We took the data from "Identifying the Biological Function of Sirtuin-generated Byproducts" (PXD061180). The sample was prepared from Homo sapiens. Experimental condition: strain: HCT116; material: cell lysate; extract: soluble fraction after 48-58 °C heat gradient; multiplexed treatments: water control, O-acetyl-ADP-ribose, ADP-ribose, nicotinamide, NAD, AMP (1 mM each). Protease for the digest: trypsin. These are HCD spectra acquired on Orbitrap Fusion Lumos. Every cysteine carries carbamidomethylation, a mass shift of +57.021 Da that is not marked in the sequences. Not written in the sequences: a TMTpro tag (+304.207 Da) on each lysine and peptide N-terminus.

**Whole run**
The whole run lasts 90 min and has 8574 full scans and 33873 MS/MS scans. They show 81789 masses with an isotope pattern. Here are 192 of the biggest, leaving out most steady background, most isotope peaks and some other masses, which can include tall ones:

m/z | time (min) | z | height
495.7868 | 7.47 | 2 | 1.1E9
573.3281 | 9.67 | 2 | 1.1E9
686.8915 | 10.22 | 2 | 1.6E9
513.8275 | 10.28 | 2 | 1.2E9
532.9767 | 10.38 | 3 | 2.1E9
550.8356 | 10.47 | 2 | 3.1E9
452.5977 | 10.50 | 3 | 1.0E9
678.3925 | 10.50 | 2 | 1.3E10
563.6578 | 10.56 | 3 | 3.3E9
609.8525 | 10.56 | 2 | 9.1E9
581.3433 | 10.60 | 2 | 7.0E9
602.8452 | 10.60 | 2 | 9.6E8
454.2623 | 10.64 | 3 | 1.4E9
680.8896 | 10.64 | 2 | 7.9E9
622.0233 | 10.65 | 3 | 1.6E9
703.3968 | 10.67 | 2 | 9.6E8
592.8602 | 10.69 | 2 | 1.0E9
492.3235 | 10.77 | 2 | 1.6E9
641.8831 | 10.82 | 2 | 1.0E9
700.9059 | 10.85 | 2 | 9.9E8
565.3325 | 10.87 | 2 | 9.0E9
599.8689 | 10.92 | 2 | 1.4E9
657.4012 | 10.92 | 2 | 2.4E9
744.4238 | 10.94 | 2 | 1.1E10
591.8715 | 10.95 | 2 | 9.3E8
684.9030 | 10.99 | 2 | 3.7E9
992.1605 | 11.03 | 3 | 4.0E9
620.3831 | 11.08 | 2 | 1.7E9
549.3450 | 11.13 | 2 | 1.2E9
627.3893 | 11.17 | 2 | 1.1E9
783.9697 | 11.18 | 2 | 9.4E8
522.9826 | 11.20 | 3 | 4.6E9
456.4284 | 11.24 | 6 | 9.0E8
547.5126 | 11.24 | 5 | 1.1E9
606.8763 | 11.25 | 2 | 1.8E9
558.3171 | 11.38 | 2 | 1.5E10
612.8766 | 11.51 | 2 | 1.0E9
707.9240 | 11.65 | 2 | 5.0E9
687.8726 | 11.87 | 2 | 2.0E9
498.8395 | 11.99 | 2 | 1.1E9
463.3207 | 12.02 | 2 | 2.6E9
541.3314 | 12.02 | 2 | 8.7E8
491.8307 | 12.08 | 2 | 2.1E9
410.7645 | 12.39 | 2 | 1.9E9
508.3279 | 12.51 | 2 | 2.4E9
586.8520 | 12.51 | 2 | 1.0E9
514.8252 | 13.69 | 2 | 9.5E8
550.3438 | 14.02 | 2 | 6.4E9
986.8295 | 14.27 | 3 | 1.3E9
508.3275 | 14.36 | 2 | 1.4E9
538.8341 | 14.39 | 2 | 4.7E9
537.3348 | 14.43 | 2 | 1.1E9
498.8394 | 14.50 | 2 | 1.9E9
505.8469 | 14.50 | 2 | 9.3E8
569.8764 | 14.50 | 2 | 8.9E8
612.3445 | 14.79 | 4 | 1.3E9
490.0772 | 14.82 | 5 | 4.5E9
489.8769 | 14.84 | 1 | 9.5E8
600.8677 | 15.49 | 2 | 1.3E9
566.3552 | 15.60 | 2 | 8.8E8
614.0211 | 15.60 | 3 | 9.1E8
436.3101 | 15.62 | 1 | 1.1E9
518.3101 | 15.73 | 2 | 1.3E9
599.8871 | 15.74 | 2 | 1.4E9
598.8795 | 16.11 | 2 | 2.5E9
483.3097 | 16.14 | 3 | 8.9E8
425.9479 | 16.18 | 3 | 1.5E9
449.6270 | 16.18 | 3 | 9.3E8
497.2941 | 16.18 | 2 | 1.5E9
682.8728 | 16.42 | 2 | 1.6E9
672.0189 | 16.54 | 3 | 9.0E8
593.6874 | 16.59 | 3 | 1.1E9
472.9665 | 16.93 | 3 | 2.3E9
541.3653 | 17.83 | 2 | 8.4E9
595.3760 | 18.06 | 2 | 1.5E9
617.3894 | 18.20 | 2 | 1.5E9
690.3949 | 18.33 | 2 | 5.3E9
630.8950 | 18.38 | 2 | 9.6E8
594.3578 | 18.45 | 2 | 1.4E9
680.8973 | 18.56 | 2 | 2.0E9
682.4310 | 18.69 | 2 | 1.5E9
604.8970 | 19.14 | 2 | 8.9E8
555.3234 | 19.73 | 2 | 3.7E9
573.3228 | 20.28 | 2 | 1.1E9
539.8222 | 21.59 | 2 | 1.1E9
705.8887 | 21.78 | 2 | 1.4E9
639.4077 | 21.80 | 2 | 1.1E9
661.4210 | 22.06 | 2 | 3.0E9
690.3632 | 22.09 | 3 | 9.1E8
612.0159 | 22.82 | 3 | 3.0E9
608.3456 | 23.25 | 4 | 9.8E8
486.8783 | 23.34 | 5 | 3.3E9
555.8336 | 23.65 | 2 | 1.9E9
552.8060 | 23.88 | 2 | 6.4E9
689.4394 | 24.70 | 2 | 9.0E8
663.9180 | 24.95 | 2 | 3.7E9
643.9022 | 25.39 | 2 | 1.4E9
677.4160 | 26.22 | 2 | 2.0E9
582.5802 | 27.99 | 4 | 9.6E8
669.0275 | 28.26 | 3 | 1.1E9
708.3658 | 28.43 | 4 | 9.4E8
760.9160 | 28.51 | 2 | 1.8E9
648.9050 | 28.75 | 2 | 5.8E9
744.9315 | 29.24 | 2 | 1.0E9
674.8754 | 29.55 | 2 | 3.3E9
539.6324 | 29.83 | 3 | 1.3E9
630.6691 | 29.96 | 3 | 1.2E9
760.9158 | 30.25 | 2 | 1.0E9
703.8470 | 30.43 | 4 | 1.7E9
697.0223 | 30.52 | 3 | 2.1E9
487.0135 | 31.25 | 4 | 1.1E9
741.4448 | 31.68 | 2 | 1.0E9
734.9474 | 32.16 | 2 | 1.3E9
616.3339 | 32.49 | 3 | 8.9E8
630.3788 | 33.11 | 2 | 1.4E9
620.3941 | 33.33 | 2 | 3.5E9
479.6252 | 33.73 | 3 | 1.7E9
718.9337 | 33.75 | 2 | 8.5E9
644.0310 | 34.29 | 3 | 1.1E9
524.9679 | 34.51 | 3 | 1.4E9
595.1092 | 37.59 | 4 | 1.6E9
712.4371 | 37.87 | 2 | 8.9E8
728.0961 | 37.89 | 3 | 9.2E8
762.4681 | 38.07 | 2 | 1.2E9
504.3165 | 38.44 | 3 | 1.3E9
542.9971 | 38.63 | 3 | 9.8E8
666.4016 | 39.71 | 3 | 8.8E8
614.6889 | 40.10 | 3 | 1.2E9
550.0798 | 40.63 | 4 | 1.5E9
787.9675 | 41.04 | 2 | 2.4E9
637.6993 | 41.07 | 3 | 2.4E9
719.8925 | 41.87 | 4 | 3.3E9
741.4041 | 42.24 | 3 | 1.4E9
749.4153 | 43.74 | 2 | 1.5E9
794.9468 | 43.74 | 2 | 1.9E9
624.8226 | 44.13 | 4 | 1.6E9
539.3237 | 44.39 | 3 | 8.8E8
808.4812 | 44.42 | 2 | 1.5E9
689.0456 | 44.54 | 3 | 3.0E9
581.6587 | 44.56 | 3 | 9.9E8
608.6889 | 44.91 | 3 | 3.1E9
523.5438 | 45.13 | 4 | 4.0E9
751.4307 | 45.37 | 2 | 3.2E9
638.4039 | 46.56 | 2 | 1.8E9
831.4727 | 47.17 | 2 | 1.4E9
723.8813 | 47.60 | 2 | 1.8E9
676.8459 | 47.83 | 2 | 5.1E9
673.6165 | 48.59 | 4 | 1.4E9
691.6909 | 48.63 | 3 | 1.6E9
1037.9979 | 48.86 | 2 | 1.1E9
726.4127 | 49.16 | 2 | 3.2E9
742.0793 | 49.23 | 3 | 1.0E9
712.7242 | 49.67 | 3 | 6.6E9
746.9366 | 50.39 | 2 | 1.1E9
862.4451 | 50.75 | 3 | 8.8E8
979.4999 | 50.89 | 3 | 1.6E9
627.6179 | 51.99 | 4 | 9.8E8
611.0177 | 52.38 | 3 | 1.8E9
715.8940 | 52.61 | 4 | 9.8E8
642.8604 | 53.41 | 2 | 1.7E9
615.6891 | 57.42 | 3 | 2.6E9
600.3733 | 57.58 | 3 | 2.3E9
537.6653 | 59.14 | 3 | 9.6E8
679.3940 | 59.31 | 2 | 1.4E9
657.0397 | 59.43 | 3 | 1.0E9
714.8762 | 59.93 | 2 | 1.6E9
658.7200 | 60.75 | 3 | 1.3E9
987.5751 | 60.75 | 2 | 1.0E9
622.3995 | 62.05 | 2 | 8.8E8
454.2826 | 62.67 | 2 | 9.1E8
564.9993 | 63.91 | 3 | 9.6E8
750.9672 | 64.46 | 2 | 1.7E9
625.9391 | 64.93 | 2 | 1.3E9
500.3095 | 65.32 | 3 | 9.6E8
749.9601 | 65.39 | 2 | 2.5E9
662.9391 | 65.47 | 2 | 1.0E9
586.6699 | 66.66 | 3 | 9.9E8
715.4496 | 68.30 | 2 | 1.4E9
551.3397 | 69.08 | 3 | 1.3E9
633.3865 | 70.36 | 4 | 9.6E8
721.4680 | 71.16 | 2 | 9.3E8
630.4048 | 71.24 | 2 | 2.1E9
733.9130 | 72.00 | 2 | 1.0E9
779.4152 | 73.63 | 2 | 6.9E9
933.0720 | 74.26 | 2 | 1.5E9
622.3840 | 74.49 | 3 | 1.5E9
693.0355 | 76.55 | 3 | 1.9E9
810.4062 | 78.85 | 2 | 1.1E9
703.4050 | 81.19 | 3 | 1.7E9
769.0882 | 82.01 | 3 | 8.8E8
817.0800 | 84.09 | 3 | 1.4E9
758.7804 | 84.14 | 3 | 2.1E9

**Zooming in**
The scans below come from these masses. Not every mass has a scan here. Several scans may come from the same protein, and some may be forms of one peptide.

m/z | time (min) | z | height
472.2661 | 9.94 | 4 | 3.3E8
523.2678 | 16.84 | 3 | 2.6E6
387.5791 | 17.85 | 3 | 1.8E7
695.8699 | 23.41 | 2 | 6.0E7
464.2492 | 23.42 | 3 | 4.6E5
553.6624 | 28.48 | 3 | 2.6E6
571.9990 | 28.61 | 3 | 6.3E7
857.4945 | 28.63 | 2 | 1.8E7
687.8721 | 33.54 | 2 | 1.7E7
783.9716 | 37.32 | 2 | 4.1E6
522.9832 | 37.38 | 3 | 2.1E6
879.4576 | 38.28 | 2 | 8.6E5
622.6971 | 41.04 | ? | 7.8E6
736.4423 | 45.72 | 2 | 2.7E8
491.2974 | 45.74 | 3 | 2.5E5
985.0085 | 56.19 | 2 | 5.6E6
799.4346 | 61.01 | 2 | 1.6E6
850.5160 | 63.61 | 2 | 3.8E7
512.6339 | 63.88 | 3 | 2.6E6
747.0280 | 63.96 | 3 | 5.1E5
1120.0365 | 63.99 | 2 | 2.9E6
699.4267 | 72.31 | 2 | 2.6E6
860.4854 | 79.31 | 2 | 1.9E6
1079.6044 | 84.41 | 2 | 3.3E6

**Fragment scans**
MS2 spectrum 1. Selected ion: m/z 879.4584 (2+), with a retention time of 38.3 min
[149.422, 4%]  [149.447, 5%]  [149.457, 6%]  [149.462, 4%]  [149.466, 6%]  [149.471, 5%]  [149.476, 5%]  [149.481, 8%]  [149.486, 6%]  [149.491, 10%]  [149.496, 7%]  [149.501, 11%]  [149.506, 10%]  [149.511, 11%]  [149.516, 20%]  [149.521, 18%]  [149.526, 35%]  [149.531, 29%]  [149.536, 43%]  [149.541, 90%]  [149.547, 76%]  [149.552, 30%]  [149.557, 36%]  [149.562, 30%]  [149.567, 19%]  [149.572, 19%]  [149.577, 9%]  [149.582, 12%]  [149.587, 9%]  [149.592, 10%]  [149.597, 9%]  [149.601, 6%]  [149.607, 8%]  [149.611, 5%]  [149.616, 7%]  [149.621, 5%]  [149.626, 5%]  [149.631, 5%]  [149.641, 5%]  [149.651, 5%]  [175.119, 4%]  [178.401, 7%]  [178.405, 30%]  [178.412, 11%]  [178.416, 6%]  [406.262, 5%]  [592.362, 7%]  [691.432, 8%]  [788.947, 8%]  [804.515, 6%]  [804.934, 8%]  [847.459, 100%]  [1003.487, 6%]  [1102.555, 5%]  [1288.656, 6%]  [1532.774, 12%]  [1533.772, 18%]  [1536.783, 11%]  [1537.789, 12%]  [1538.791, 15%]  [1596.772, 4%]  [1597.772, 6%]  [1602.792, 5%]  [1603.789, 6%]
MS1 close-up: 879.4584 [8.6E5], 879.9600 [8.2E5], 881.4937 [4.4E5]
Peaks accounted for:
y1: 175.119
b1: 406.262
b3: 592.362
b4: 691.432
b5: 804.515
y8-CH4SO: 1003.487
y9-CH4SO: 1102.555
y11-CH4SO: 1288.656
prec-CH4SO++: 847.459
Likeliest peptide: TSVVLLTEM(ox)CER [0.65]
Protein: AP-1 complex subunit gamma-1 (AP1G1, O43747), if the peptide is right

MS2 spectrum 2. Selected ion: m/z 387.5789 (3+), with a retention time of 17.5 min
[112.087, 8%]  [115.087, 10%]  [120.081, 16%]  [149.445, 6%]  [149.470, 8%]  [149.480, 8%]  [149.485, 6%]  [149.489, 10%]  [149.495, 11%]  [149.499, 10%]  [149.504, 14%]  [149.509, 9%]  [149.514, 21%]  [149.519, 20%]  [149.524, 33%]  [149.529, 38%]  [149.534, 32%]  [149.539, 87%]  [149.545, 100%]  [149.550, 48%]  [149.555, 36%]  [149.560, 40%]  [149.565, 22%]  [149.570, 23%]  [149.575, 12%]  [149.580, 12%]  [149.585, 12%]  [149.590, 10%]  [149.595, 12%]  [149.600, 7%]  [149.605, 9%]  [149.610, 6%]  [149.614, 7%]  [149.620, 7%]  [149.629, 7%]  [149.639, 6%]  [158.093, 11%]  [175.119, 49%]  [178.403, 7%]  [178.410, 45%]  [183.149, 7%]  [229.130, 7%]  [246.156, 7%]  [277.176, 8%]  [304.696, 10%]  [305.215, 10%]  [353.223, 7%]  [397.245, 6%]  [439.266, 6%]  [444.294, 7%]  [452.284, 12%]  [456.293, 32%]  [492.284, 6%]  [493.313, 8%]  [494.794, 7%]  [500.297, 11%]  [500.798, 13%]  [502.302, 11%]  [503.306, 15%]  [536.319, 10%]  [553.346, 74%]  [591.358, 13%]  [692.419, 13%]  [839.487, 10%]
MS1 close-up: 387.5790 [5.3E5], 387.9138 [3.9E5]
Peaks accounted for:
y1: 175.119
y2: 246.156
y4: 456.293
y5: 553.346
y5++: 277.176
b1: 452.284
b2++: 304.696
b3++: 353.223
y1-NH3: 158.093
y2-NH3: 229.130
y4-NH3: 439.266
y5-NH3: 536.319
y6-NH3: 692.419
b2-NH3: 591.358
R-NH3 immonium: 112.087
F immonium: 120.081
intact tag: 305.215
Likeliest peptide: FRPPIAR [0.98]
Protein: Quinone oxidoreductase-like protein 1 (CRYZL1, O95825)

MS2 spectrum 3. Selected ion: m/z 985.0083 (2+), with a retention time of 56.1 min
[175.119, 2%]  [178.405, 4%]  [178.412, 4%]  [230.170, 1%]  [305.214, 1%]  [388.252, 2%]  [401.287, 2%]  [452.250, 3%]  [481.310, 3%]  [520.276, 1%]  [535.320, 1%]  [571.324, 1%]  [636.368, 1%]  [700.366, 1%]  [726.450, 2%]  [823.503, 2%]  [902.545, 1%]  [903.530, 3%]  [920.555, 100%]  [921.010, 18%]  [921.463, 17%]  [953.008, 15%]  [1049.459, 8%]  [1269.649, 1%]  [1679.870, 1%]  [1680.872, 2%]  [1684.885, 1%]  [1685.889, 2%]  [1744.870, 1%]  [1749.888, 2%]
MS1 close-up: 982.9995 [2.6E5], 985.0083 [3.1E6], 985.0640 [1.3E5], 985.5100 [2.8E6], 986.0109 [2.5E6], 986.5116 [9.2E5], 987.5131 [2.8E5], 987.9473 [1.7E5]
Peaks accounted for:
y1: 175.119
y3: 401.287
y6: 726.450
y7: 823.503
y8: 920.555
y11: 1269.649
b1: 452.250
b3: 700.366
b6: 1049.459
y8-H2O: 902.545
y8-NH3: 903.530
b2-CH4SO: 535.320
b3-CH4SO: 636.368
a2: 571.324
prec-CH4SO++: 953.008
int PPPVE: 520.276
intact tag: 305.214
Likeliest peptide: M(ox)FTSM(ox)DPPPVELIR [0.99]
Protein: Negative elongation factor C/D (NELFCD, Q8IXH7)

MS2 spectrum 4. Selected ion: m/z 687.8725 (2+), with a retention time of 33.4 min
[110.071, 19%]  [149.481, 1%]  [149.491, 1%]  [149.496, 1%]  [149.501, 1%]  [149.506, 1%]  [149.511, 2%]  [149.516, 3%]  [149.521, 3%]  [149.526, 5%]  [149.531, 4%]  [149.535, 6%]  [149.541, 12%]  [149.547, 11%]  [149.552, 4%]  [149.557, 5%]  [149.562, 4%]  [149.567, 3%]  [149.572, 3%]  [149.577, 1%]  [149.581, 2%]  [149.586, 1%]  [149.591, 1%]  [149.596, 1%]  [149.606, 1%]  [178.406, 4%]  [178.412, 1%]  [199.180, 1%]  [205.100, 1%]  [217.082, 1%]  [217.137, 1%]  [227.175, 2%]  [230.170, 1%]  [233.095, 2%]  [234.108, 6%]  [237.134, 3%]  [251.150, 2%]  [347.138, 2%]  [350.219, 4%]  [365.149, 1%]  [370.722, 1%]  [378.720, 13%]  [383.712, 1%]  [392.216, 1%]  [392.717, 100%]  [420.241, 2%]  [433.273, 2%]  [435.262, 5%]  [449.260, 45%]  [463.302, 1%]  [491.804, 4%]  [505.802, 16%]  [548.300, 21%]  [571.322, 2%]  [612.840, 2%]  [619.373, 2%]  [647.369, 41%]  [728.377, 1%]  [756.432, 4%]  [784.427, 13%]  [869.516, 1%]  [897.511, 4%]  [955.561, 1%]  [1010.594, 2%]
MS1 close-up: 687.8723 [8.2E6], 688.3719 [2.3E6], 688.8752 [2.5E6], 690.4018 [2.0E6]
Peaks accounted for:
y2: 234.108
y3: 365.149
y6: 728.377
b1: 433.273
b2: 548.300
b3: 647.369
b4: 784.427
b4++: 392.717
b5: 897.511
b5++: 449.260
b6: 1010.594
b6++: 505.802
b7++: 571.322
y2-NH3: 217.082
y3-H2O: 347.138
b4-H2O++: 383.712
b8-H2O++: 612.840
a3: 619.373
a4: 756.432
a5: 869.516
int LL-CO: 199.180
int MT-CO: 205.100
int LL: 227.175
int MT: 233.095
int VH: 237.134
int HL: 251.150
int VHL: 350.219
int VHLL: 463.302
H immonium: 110.071
Likeliest peptide: QDVHLLMTN [0.99]
Protein: AP-1 complex subunit gamma-1 (AP1G1, O43747)

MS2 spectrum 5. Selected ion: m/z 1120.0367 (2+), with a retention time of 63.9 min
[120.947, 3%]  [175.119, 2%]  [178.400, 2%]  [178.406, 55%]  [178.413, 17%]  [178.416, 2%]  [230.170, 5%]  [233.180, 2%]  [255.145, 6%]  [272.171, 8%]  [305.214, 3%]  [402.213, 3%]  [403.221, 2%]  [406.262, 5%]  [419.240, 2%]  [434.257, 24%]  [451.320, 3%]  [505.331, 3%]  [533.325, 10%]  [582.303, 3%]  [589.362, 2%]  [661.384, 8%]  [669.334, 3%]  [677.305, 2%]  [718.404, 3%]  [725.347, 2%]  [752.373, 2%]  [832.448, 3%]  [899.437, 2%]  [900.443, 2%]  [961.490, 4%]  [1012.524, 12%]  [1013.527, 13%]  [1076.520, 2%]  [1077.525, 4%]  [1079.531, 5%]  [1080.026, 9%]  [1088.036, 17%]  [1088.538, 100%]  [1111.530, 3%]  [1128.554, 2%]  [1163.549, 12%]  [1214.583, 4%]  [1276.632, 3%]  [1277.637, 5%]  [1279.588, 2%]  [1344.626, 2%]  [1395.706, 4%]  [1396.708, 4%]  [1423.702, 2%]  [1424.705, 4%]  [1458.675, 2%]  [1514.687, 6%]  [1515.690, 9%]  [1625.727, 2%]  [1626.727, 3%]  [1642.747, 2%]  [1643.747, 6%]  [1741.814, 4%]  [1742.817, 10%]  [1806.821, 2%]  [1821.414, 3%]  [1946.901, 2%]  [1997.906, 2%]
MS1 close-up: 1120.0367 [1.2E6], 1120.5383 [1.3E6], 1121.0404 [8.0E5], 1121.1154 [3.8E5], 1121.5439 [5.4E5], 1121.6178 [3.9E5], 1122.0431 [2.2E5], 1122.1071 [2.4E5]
Peaks accounted for:
y1: 175.119
y2: 272.171
y3: 419.240
y4: 582.303
y5: 669.334
y8: 1076.520
b1: 434.257
b2: 533.325
b3: 661.384
b4: 718.404
b5: 832.448
b6: 961.490
b8: 1163.549
b9: 1276.632
b10: 1423.702
y2-NH3: 255.145
y3-NH3: 402.213
y6-CH4SO: 752.373
y7-CH4SO: 899.437
y8-CH4SO: 1012.524
y10-CH4SO: 1214.583
y13-CH4SO: 1514.687
y14-CH4SO: 1642.747
y15-CH4SO: 1741.814
a1: 406.262
a2: 505.331
a10: 1395.706
prec-CH4SO++: 1088.036
prec-NH3++: 1111.530
intact tag: 305.214
y7-CH4SO iso1: 900.443
y8-CH4SO iso1: 1013.527
a10 iso1: 1396.708
b10 iso1: 1424.705
y13-CH4SO iso1: 1515.690
Likeliest peptide: EVQGNESDLFM(ox)SYFPR [0.99]
Protein: Macrophage-capping protein (CAPG, P40121)

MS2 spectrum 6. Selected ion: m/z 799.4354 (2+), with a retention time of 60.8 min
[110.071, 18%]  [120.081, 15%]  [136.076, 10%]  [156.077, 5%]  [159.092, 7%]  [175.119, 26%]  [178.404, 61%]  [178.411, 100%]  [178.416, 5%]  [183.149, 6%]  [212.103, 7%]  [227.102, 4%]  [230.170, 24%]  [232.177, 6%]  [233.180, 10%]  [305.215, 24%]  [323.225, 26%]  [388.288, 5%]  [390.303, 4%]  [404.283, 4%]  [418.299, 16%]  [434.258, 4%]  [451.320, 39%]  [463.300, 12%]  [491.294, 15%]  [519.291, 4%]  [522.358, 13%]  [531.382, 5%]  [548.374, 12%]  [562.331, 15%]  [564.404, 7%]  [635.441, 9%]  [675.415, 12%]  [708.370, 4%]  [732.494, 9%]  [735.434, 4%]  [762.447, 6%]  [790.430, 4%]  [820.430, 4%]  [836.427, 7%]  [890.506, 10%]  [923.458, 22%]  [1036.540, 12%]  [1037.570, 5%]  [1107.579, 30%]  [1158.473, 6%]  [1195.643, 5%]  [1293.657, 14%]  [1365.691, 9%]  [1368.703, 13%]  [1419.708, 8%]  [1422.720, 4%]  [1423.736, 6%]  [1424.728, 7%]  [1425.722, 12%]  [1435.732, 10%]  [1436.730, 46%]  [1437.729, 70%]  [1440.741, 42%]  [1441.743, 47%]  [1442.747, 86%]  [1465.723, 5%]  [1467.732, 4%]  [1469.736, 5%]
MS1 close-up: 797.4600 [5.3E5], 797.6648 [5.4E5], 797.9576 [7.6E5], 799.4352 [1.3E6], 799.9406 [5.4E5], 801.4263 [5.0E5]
Peaks accounted for:
y1: 175.119
y6: 708.370
y7: 836.427
y8: 923.458
y9: 1036.540
y10: 1107.579
b1: 491.294
b2: 562.331
b3: 675.415
b4: 762.447
b5: 890.506
b6: 1037.570
b8: 1195.643
a1: 463.300
prec-H2O++: 790.430
F immonium: 120.081
W immonium: 159.092
intact tag: 305.215
Likeliest peptide: WAISQFASVER [0.99]
Protein: Ubiquitin carboxyl-terminal hydrolase 1 (USP1, O94782)

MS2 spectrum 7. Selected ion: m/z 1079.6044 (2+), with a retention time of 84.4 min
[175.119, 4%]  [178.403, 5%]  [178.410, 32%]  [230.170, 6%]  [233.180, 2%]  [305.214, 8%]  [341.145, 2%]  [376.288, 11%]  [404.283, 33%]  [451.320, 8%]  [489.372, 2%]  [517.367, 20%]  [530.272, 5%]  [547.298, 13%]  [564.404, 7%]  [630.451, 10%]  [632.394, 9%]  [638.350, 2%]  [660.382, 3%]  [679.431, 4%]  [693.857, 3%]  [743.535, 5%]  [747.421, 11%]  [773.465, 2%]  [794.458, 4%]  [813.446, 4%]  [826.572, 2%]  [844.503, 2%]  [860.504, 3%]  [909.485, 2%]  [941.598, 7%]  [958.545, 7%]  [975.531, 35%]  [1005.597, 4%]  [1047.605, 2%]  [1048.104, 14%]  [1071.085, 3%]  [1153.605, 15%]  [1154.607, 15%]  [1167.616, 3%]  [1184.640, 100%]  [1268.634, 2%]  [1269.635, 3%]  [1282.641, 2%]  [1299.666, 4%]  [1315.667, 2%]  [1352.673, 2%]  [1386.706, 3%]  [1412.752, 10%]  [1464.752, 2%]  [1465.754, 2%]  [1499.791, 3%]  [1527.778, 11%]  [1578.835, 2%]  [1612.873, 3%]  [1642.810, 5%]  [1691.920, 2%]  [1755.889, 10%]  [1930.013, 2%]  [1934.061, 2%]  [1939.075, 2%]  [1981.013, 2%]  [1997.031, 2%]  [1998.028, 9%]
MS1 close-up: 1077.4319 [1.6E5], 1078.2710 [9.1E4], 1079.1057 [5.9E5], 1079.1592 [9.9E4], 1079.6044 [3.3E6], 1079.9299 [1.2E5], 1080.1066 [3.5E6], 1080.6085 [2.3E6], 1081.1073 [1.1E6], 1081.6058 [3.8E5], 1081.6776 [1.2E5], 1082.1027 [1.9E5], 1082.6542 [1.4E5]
Peaks accounted for:
y1: 451.320
y2: 564.404
y3: 679.431
y4: 794.458
y5: 909.485
y7: 1153.605
y8: 1268.634
b1: 404.283
b2: 517.367
b3: 630.451
b4: 743.535
b6: 1005.597
y10-CH4SO: 1464.752
b5-CH4SO: 826.572
b6-CH4SO: 941.598
a1: 376.288
a2: 489.372
prec-CH4SO++: 1047.605
prec-NH3++: 1071.085
intact tag: 305.214
y7 iso1: 1154.607
y8 iso1: 1269.635
y10-CH4SO iso1: 1465.754
Likeliest peptide: VIILM(ox)DPFDDDLK [0.99]
Protein: Long-chain-fatty-acid--CoA ligase 5 (ACSL5, Q9ULC5)

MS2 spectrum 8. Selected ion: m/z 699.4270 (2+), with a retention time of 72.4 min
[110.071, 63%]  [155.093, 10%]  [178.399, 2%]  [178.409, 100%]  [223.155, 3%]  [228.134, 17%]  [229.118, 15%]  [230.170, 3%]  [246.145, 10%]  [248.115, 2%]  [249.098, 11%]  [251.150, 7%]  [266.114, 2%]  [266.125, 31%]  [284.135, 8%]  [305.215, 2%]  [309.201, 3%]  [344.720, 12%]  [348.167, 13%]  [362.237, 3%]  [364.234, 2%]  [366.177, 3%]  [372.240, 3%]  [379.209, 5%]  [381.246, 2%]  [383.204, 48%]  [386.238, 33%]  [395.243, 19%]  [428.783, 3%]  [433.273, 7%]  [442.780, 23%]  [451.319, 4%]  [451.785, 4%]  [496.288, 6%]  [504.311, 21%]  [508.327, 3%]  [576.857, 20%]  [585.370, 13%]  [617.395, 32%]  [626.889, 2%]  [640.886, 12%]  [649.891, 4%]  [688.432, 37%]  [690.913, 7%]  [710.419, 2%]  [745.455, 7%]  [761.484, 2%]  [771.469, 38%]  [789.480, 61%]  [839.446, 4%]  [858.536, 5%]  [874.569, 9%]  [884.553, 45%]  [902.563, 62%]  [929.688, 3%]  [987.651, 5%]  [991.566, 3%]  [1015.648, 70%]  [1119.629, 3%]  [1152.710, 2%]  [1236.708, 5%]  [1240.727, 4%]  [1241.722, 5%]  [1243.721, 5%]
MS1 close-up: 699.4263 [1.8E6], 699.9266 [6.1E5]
Peaks accounted for:
y2: 246.145
y3: 383.204
y4: 496.288
y6: 710.419
b1: 362.237
b2: 433.273
b3: 504.311
b4: 617.395
b5: 688.432
b6: 789.480
b7: 902.563
b8: 1015.648
b9: 1152.710
b9++: 576.857
b10++: 640.886
y2-H2O: 228.134
y2-NH3: 229.118
y3-NH3: 366.177
b6-H2O: 771.469
b7-H2O: 884.553
a6: 761.484
a7: 874.569
a8: 987.651
prec-NH3++: 690.913
int IH-CO: 223.155
int IH: 251.150
int HQ: 266.125
int LIH: 364.234
int IHQ: 379.209
H immonium: 110.071
intact tag: 305.215
Likeliest peptide: GAALATLIHQV [0.99]
Protein: COP9 signalosome complex subunit 7a (COPS7A, Q9UBW8)

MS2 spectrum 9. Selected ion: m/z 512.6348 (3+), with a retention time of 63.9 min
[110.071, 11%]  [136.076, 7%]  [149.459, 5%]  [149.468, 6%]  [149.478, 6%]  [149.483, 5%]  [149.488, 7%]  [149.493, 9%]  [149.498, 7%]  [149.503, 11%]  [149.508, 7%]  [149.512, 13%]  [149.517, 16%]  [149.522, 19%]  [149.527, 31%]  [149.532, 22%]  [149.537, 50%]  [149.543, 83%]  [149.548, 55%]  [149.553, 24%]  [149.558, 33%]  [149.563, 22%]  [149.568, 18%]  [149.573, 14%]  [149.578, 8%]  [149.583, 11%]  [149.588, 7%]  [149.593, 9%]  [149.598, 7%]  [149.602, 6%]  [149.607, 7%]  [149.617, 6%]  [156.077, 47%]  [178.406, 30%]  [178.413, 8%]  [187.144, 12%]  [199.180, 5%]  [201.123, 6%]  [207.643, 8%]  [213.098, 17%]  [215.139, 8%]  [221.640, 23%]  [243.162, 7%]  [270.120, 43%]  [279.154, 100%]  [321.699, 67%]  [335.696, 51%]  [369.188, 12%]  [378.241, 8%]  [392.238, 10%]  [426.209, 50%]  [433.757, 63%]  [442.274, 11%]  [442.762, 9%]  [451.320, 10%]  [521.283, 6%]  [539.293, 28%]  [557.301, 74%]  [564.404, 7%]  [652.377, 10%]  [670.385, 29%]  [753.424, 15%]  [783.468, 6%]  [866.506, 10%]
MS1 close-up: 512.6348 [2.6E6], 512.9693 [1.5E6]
Peaks accounted for:
y1: 156.077
y2: 213.098
y3: 270.120
y4: 369.188
y5: 426.209
y6: 539.293
y7: 652.377
y8: 753.424
y9: 866.506
y9++: 433.757
b1: 442.274
b1++: 221.640
b2: 557.301
b2++: 279.154
b3: 670.385
b3++: 335.696
b4: 783.468
b4++: 392.238
b5++: 442.762
int IT-CO: 187.144
int IT: 215.139
H immonium: 110.071
Likeliest peptide: HDIITLLGVGGH [0.99]
Protein: Quinone oxidoreductase-like protein 1 (CRYZL1, O95825)

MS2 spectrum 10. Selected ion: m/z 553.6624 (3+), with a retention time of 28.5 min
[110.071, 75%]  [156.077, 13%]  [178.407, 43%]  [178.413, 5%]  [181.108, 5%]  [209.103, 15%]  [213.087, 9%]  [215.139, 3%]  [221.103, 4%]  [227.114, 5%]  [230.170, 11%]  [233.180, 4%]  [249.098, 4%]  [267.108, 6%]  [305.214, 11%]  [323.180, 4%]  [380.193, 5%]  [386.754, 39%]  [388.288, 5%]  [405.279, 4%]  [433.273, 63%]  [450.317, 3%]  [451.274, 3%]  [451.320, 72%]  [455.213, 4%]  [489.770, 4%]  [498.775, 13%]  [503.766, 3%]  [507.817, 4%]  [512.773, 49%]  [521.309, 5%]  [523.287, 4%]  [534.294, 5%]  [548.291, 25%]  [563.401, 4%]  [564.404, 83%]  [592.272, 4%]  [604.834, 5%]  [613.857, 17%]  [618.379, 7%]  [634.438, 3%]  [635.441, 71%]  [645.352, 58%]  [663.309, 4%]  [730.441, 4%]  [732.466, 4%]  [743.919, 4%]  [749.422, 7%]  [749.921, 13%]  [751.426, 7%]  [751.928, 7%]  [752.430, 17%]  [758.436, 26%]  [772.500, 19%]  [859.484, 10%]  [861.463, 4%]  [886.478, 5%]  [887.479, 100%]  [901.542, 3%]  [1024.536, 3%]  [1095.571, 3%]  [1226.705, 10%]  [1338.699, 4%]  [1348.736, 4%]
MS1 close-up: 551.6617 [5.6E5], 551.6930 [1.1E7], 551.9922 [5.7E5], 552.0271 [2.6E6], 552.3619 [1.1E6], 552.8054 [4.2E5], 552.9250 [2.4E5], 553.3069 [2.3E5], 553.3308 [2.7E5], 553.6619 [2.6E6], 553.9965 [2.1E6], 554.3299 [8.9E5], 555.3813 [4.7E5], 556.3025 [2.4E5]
Peaks accounted for:
y1: 451.320
y2: 564.404
y3: 635.441
y4: 772.500
y4++: 386.754
y5: 901.542
y5++: 451.274
y6++: 507.817
y8: 1226.705
y8++: 613.857
b1: 433.273
b3: 645.352
b4: 758.436
b5: 887.479
b6: 1024.536
b6++: 512.773
b7: 1095.571
b7++: 548.291
b8++: 604.834
b6-H2O++: 503.766
a1: 405.279
a4: 730.441
a5: 859.484
int HA-CO: 181.108
int HA: 209.103
int PD: 213.087
int EH-H2O: 249.098
int EH: 267.108
int LEH: 380.193
int PDLE: 455.213
int PDLEH: 592.272
int PDLEHA: 663.309
H immonium: 110.071
intact tag: 305.214
Likeliest peptide: QPDLEHALK [0.99]
Protein: Ribosome-releasing factor 2, mitochondrial (GFM2, Q969S9)

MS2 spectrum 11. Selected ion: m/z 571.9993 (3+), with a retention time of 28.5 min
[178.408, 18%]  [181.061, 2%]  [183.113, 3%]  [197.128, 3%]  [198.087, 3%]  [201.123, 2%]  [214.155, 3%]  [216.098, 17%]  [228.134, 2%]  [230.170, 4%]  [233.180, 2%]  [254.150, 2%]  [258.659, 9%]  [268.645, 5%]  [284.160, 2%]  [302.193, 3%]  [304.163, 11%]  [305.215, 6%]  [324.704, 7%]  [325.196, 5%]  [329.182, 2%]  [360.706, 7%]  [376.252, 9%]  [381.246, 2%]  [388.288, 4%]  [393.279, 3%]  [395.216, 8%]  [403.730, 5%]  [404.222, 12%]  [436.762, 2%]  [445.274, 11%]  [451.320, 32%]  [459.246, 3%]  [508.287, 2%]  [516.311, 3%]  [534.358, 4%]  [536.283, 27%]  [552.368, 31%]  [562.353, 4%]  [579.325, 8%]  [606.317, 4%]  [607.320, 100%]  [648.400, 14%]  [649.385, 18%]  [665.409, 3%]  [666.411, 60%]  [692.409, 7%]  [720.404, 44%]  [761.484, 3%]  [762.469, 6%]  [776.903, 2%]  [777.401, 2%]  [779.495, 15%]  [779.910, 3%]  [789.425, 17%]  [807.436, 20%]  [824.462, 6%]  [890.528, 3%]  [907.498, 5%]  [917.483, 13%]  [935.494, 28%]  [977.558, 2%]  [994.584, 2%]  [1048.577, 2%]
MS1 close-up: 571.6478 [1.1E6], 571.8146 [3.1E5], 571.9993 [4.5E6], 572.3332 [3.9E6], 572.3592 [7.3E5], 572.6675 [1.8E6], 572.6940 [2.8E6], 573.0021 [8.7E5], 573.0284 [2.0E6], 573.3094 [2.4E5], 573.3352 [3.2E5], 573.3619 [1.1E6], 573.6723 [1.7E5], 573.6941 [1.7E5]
Peaks accounted for:
y1: 451.320
y2: 552.368
y3: 666.411
y4: 779.495
y6: 994.584
b1: 376.252
b2: 536.283
b3: 607.320
b4: 720.404
b5: 807.436
b6: 935.494
b7: 1048.577
y2-H2O: 534.358
y3-H2O: 648.400
y3-NH3: 649.385
y3-H2O++: 324.704
y3-NH3++: 325.196
y4-H2O: 761.484
y4-NH3: 762.469
y4-H2O++: 381.246
y5-NH3: 890.528
y5-H2O++: 445.274
y6-NH3: 977.558
b5-H2O: 789.425
b6-H2O: 917.483
a2: 508.287
a3: 579.325
a4: 692.409
a6: 907.498
int LS-H2O: 183.113
int SQ-H2O: 198.087
int LS: 201.123
int SQ: 216.098
int IN: 228.134
int LSQ: 329.182
intact tag: 305.215
Likeliest peptide: ACALSQINTK [0.99]
Protein: Quinone oxidoreductase-like protein 1 (CRYZL1, O95825)

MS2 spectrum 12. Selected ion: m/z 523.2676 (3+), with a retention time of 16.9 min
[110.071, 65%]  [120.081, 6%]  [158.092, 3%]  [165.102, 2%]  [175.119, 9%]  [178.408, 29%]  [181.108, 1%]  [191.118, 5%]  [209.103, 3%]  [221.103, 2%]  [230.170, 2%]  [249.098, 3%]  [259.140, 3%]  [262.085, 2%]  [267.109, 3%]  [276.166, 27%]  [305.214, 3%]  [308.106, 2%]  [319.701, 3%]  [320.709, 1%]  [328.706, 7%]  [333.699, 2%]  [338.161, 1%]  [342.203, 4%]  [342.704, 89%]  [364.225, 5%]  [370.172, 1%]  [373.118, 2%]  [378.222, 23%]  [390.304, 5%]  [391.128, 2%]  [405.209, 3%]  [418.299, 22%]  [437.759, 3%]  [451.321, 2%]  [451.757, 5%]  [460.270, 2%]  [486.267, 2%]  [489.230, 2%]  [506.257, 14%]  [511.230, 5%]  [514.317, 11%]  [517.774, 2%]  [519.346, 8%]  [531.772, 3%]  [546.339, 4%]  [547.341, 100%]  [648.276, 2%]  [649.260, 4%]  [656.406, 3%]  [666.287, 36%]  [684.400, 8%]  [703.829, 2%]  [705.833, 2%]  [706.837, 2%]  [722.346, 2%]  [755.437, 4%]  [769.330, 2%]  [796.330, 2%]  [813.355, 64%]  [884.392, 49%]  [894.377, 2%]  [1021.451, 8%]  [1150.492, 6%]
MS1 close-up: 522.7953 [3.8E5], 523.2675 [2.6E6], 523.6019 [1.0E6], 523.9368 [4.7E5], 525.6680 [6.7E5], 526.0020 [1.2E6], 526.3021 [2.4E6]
Peaks accounted for:
y1: 175.119
y2: 276.166
y3: 405.209
y4: 506.257
y5: 666.287
y6: 813.355
y7: 884.392
y8: 1021.451
y8++: 511.230
y9: 1150.492
b1: 418.299
b2: 547.341
b3: 684.400
b3++: 342.704
b4: 755.437
b4++: 378.222
b5++: 451.757
b6++: 531.772
y1-NH3: 158.092
y2-NH3: 259.140
y4-NH3: 489.230
y5-H2O: 648.276
y5-NH3: 649.260
y6-NH3: 796.330
b3-H2O++: 333.699
a1: 390.304
a2: 519.346
a3: 656.406
int HA-CO: 181.108
int HA: 209.103
int EH-H2O: 249.098
int CT: 262.085
int EH: 267.109
int FC: 308.106
int CTE-H2O: 373.118
int CTE: 391.128
H immonium: 110.071
F immonium: 120.081
intact tag: 305.214
Likeliest peptide: LEHAFCTETR [0.99]
Protein: Methylthioribose-1-phosphate isomerase (MRI1, Q9BV20)

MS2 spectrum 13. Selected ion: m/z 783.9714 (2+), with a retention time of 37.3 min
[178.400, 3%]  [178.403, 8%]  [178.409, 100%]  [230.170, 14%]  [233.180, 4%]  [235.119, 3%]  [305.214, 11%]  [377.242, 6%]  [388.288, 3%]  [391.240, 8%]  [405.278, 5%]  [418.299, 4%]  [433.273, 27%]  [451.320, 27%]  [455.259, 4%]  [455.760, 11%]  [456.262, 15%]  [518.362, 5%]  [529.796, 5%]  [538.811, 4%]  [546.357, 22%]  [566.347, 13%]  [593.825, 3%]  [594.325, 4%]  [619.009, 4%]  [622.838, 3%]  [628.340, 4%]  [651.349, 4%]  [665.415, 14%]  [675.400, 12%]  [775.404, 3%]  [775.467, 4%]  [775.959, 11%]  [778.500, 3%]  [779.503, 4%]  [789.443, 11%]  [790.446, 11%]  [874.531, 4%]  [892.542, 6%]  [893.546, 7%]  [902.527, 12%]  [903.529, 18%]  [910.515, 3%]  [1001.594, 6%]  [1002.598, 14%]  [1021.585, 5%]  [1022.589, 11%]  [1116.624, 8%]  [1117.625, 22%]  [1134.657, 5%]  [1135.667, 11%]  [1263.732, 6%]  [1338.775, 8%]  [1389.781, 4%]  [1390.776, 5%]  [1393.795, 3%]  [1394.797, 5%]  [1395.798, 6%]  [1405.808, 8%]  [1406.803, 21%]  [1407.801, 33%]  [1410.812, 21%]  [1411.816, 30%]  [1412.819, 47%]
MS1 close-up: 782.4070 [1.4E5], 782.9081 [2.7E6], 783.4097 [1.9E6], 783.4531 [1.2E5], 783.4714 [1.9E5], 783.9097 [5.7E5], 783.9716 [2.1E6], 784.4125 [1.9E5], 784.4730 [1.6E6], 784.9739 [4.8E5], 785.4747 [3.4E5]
Peaks accounted for:
y1: 451.320
y2: 566.347
y3: 665.415
y4: 778.500
y5: 892.542
y6: 1021.585
b1: 433.273
b2: 546.357
b3: 675.400
b4: 789.443
b5: 902.527
b6: 1001.594
b7: 1116.624
y5-H2O: 874.531
a1: 405.278
a2: 518.362
intact tag: 305.214
b4 iso1: 790.446
y5 iso1: 893.546
Likeliest peptide: QIENIVDK [0.99]
Protein: Large subunit GTPase 1 homolog (LSG1, Q9H089)

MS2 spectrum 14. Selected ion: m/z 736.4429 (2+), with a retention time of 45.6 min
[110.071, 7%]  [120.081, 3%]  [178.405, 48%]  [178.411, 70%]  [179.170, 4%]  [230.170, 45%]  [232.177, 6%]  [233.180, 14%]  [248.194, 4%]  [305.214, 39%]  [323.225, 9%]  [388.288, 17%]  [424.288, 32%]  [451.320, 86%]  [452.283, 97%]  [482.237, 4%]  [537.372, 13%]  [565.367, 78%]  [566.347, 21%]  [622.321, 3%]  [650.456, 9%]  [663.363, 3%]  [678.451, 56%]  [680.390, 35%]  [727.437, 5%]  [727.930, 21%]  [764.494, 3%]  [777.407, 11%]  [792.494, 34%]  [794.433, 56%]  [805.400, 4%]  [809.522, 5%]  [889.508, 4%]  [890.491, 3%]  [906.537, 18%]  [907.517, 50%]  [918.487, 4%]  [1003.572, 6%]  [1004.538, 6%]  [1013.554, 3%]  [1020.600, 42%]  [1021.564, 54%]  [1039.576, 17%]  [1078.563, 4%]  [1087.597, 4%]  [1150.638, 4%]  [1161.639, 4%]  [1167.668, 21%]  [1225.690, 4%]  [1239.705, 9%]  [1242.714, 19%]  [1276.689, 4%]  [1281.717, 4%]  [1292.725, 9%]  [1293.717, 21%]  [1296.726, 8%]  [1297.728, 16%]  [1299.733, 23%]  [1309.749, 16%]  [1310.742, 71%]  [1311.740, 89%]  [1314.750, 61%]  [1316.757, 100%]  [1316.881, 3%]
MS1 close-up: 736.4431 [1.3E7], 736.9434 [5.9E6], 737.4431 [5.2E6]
Peaks accounted for:
y1: 451.320
y2: 566.347
y3: 680.390
y4: 794.433
y5: 907.517
y6: 1020.600
b1: 452.283
b2: 565.367
b3: 678.451
b4: 792.494
b5: 906.537
b6: 1021.564
y3-NH3: 663.363
y4-NH3: 777.407
y5-NH3: 890.491
b5-NH3: 889.508
b6-NH3: 1004.538
a1: 424.288
a2: 537.372
a3: 650.456
a4: 764.494
prec-H2O++: 727.437
prec-NH3++: 727.930
F immonium: 120.081
intact tag: 305.214
Likeliest peptide: FLLNNDK [0.99]
Protein: AP-1 complex subunit gamma-1 (AP1G1, O43747)

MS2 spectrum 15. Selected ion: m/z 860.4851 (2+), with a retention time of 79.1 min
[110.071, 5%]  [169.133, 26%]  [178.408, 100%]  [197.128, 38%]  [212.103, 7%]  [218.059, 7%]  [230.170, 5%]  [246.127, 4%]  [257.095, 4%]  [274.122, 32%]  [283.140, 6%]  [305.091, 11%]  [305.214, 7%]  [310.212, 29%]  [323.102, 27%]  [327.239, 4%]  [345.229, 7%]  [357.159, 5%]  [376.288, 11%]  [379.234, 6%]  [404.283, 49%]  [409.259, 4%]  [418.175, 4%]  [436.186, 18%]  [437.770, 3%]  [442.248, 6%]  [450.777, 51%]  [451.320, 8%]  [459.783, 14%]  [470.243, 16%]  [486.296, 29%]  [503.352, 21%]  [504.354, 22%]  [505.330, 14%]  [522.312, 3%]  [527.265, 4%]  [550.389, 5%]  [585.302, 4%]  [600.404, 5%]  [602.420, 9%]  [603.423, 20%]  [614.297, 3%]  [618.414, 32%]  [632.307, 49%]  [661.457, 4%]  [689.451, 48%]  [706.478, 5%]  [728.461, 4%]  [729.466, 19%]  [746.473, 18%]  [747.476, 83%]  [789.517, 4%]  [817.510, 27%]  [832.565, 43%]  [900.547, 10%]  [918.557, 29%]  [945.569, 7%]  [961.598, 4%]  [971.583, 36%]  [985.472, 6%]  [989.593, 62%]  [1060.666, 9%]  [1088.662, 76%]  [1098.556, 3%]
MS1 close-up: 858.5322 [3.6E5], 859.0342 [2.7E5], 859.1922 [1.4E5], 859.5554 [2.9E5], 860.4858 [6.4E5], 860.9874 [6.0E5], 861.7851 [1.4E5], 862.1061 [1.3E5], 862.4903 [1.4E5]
Peaks accounted for:
y3: 323.102
y4: 436.186
y6: 632.307
b1: 404.283
b2: 505.330
b3: 618.414
b4: 689.451
b5: 817.510
b6: 918.557
b7: 989.593
b8: 1088.662
y3-H2O: 305.091
y4-H2O: 418.175
y6-H2O: 614.297
b3-H2O: 600.404
b6-H2O: 900.547
b7-H2O: 971.583
a1: 376.288
a4: 661.457
a5: 789.517
a7: 961.598
a8: 1060.666
int VP-CO: 169.133
int VP: 197.128
int CG: 218.059
int LC-CO: 246.127
int LC: 274.122
int PVL: 310.212
int PVLC: 470.243
int PVLCG: 527.265
intact tag: 305.214
Likeliest peptide: VTLAQTAVPVLCGS [0.99]
Protein: Ribosome-releasing factor 2, mitochondrial (GFM2, Q969S9)

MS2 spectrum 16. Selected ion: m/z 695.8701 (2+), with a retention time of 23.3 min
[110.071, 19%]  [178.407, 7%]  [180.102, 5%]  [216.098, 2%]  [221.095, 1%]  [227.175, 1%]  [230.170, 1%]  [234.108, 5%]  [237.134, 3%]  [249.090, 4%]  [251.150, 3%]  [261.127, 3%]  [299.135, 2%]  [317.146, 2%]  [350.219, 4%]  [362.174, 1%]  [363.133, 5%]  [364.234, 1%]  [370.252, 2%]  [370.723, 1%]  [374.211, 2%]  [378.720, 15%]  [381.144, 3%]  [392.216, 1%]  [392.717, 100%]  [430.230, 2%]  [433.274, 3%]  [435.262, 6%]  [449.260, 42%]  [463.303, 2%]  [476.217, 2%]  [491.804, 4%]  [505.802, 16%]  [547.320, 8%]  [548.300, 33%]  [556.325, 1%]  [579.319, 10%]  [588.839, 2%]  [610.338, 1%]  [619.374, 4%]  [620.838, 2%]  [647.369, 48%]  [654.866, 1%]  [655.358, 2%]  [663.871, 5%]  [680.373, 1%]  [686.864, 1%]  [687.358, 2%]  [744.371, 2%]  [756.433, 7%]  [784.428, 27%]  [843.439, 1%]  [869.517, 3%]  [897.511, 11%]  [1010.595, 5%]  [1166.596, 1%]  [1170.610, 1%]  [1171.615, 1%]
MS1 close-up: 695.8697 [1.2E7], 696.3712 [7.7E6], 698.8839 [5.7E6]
Compared with scan 4, the neutral mass is about 16.00 Da heavier. Recurring here: that scan's b3, b4, b4++, b5, b5++, b6, b6++ and y2. Shifted by that mass, divided by the ion's charge: that scan's b7++ to 579.319, y3 to 381.144, y6 to 744.371.
Peaks accounted for:
y2: 234.108
y3: 381.144
y6: 744.371
y7: 843.439
b1: 433.274
b2: 548.300
b3: 647.369
b4: 784.428
b4++: 392.717
b5: 897.511
b5++: 449.260
b6: 1010.595
b6++: 505.802
b7++: 579.319
y2-H2O: 216.098
y3-CH4SO: 317.146
y3-H2O: 363.133
y4-CH4SO: 430.230
y4-H2O: 476.217
y6-CH4SO: 680.373
b8-H2O++: 620.838
a3: 619.374
a4: 756.433
a5: 869.517
prec-CH4SO++: 663.871
prec-H2O++: 686.864
prec-NH3++: 687.358
int M(ox)T-CO: 221.095
int LL: 227.175
int VH: 237.134
int M(ox)T: 249.090
int HL: 251.150
int LM(ox): 261.127
int VHL: 350.219
int LM(ox)T: 362.174
int HLL: 364.234
int LLM(ox): 374.211
int VHLL: 463.303
H immonium: 110.071
Likeliest peptide: QDVHLLM(ox)TN [0.99]
Protein: AP-1 complex subunit gamma-1 (AP1G1, O43747)

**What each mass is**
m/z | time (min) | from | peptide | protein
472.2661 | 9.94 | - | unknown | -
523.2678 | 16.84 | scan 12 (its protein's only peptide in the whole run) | LEHAFCTETR | MRI1 (rests on one peptide)
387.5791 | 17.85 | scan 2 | FRPPIAR | CRYZL1
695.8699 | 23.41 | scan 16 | QDVHLLM(ox)TN | AP1G1
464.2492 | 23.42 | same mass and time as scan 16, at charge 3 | QDVHLLM(ox)TN | AP1G1
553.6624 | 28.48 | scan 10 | QPDLEHALK | GFM2
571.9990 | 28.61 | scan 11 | ACALSQINTK | CRYZL1
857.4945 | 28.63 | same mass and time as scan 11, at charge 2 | ACALSQINTK | CRYZL1
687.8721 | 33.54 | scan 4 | QDVHLLMTN | AP1G1
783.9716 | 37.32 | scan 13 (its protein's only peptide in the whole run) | QIENIVDK | LSG1 (rests on one peptide)
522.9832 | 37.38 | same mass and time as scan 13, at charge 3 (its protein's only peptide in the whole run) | QIENIVDK | LSG1 (rests on one peptide)
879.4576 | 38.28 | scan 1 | TSVVLLTEM(ox)CER (uncertain) | AP1G1, if the peptide is right
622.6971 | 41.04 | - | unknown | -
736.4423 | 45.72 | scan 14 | FLLNNDK | AP1G1
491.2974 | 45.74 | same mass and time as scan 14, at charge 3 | FLLNNDK | AP1G1
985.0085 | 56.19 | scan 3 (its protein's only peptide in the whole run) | M(ox)FTSM(ox)DPPPVELIR | NELFCD (rests on one peptide)
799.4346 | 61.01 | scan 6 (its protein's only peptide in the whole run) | WAISQFASVER | USP1 (rests on one peptide)
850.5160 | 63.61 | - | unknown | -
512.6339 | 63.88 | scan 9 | HDIITLLGVGGH | CRYZL1
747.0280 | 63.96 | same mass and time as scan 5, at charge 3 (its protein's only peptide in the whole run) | EVQGNESDLFM(ox)SYFPR | CAPG (rests on one peptide)
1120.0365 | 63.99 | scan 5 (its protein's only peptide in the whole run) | EVQGNESDLFM(ox)SYFPR | CAPG (rests on one peptide)
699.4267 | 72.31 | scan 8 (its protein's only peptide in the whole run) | GAALATLIHQV | COPS7A (rests on one peptide)
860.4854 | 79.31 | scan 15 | VTLAQTAVPVLCGS | GFM2
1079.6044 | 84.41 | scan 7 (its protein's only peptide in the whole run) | VIILM(ox)DPFDDDLK | ACSL5 (rests on one peptide)

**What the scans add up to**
- Scans 2, 9 and 11: 3 peptides of Quinone oxidoreductase-like protein 1 (CRYZL1, O95825). These scans cover residues 39-48, 188-194 and 246-257 of its 349 residues.
- Scans 4, 14 and 16: 2 peptides of AP-1 complex subunit gamma-1 (AP1G1, O43747). These scans cover residues 97-105 and 316-322 of its 822 residues. Scan 1 may belong here too.
- Scans 10 and 15: 2 peptides of Ribosome-releasing factor 2, mitochondrial (GFM2, Q969S9). These scans cover residues 318-331 and 502-510 of its 779 residues.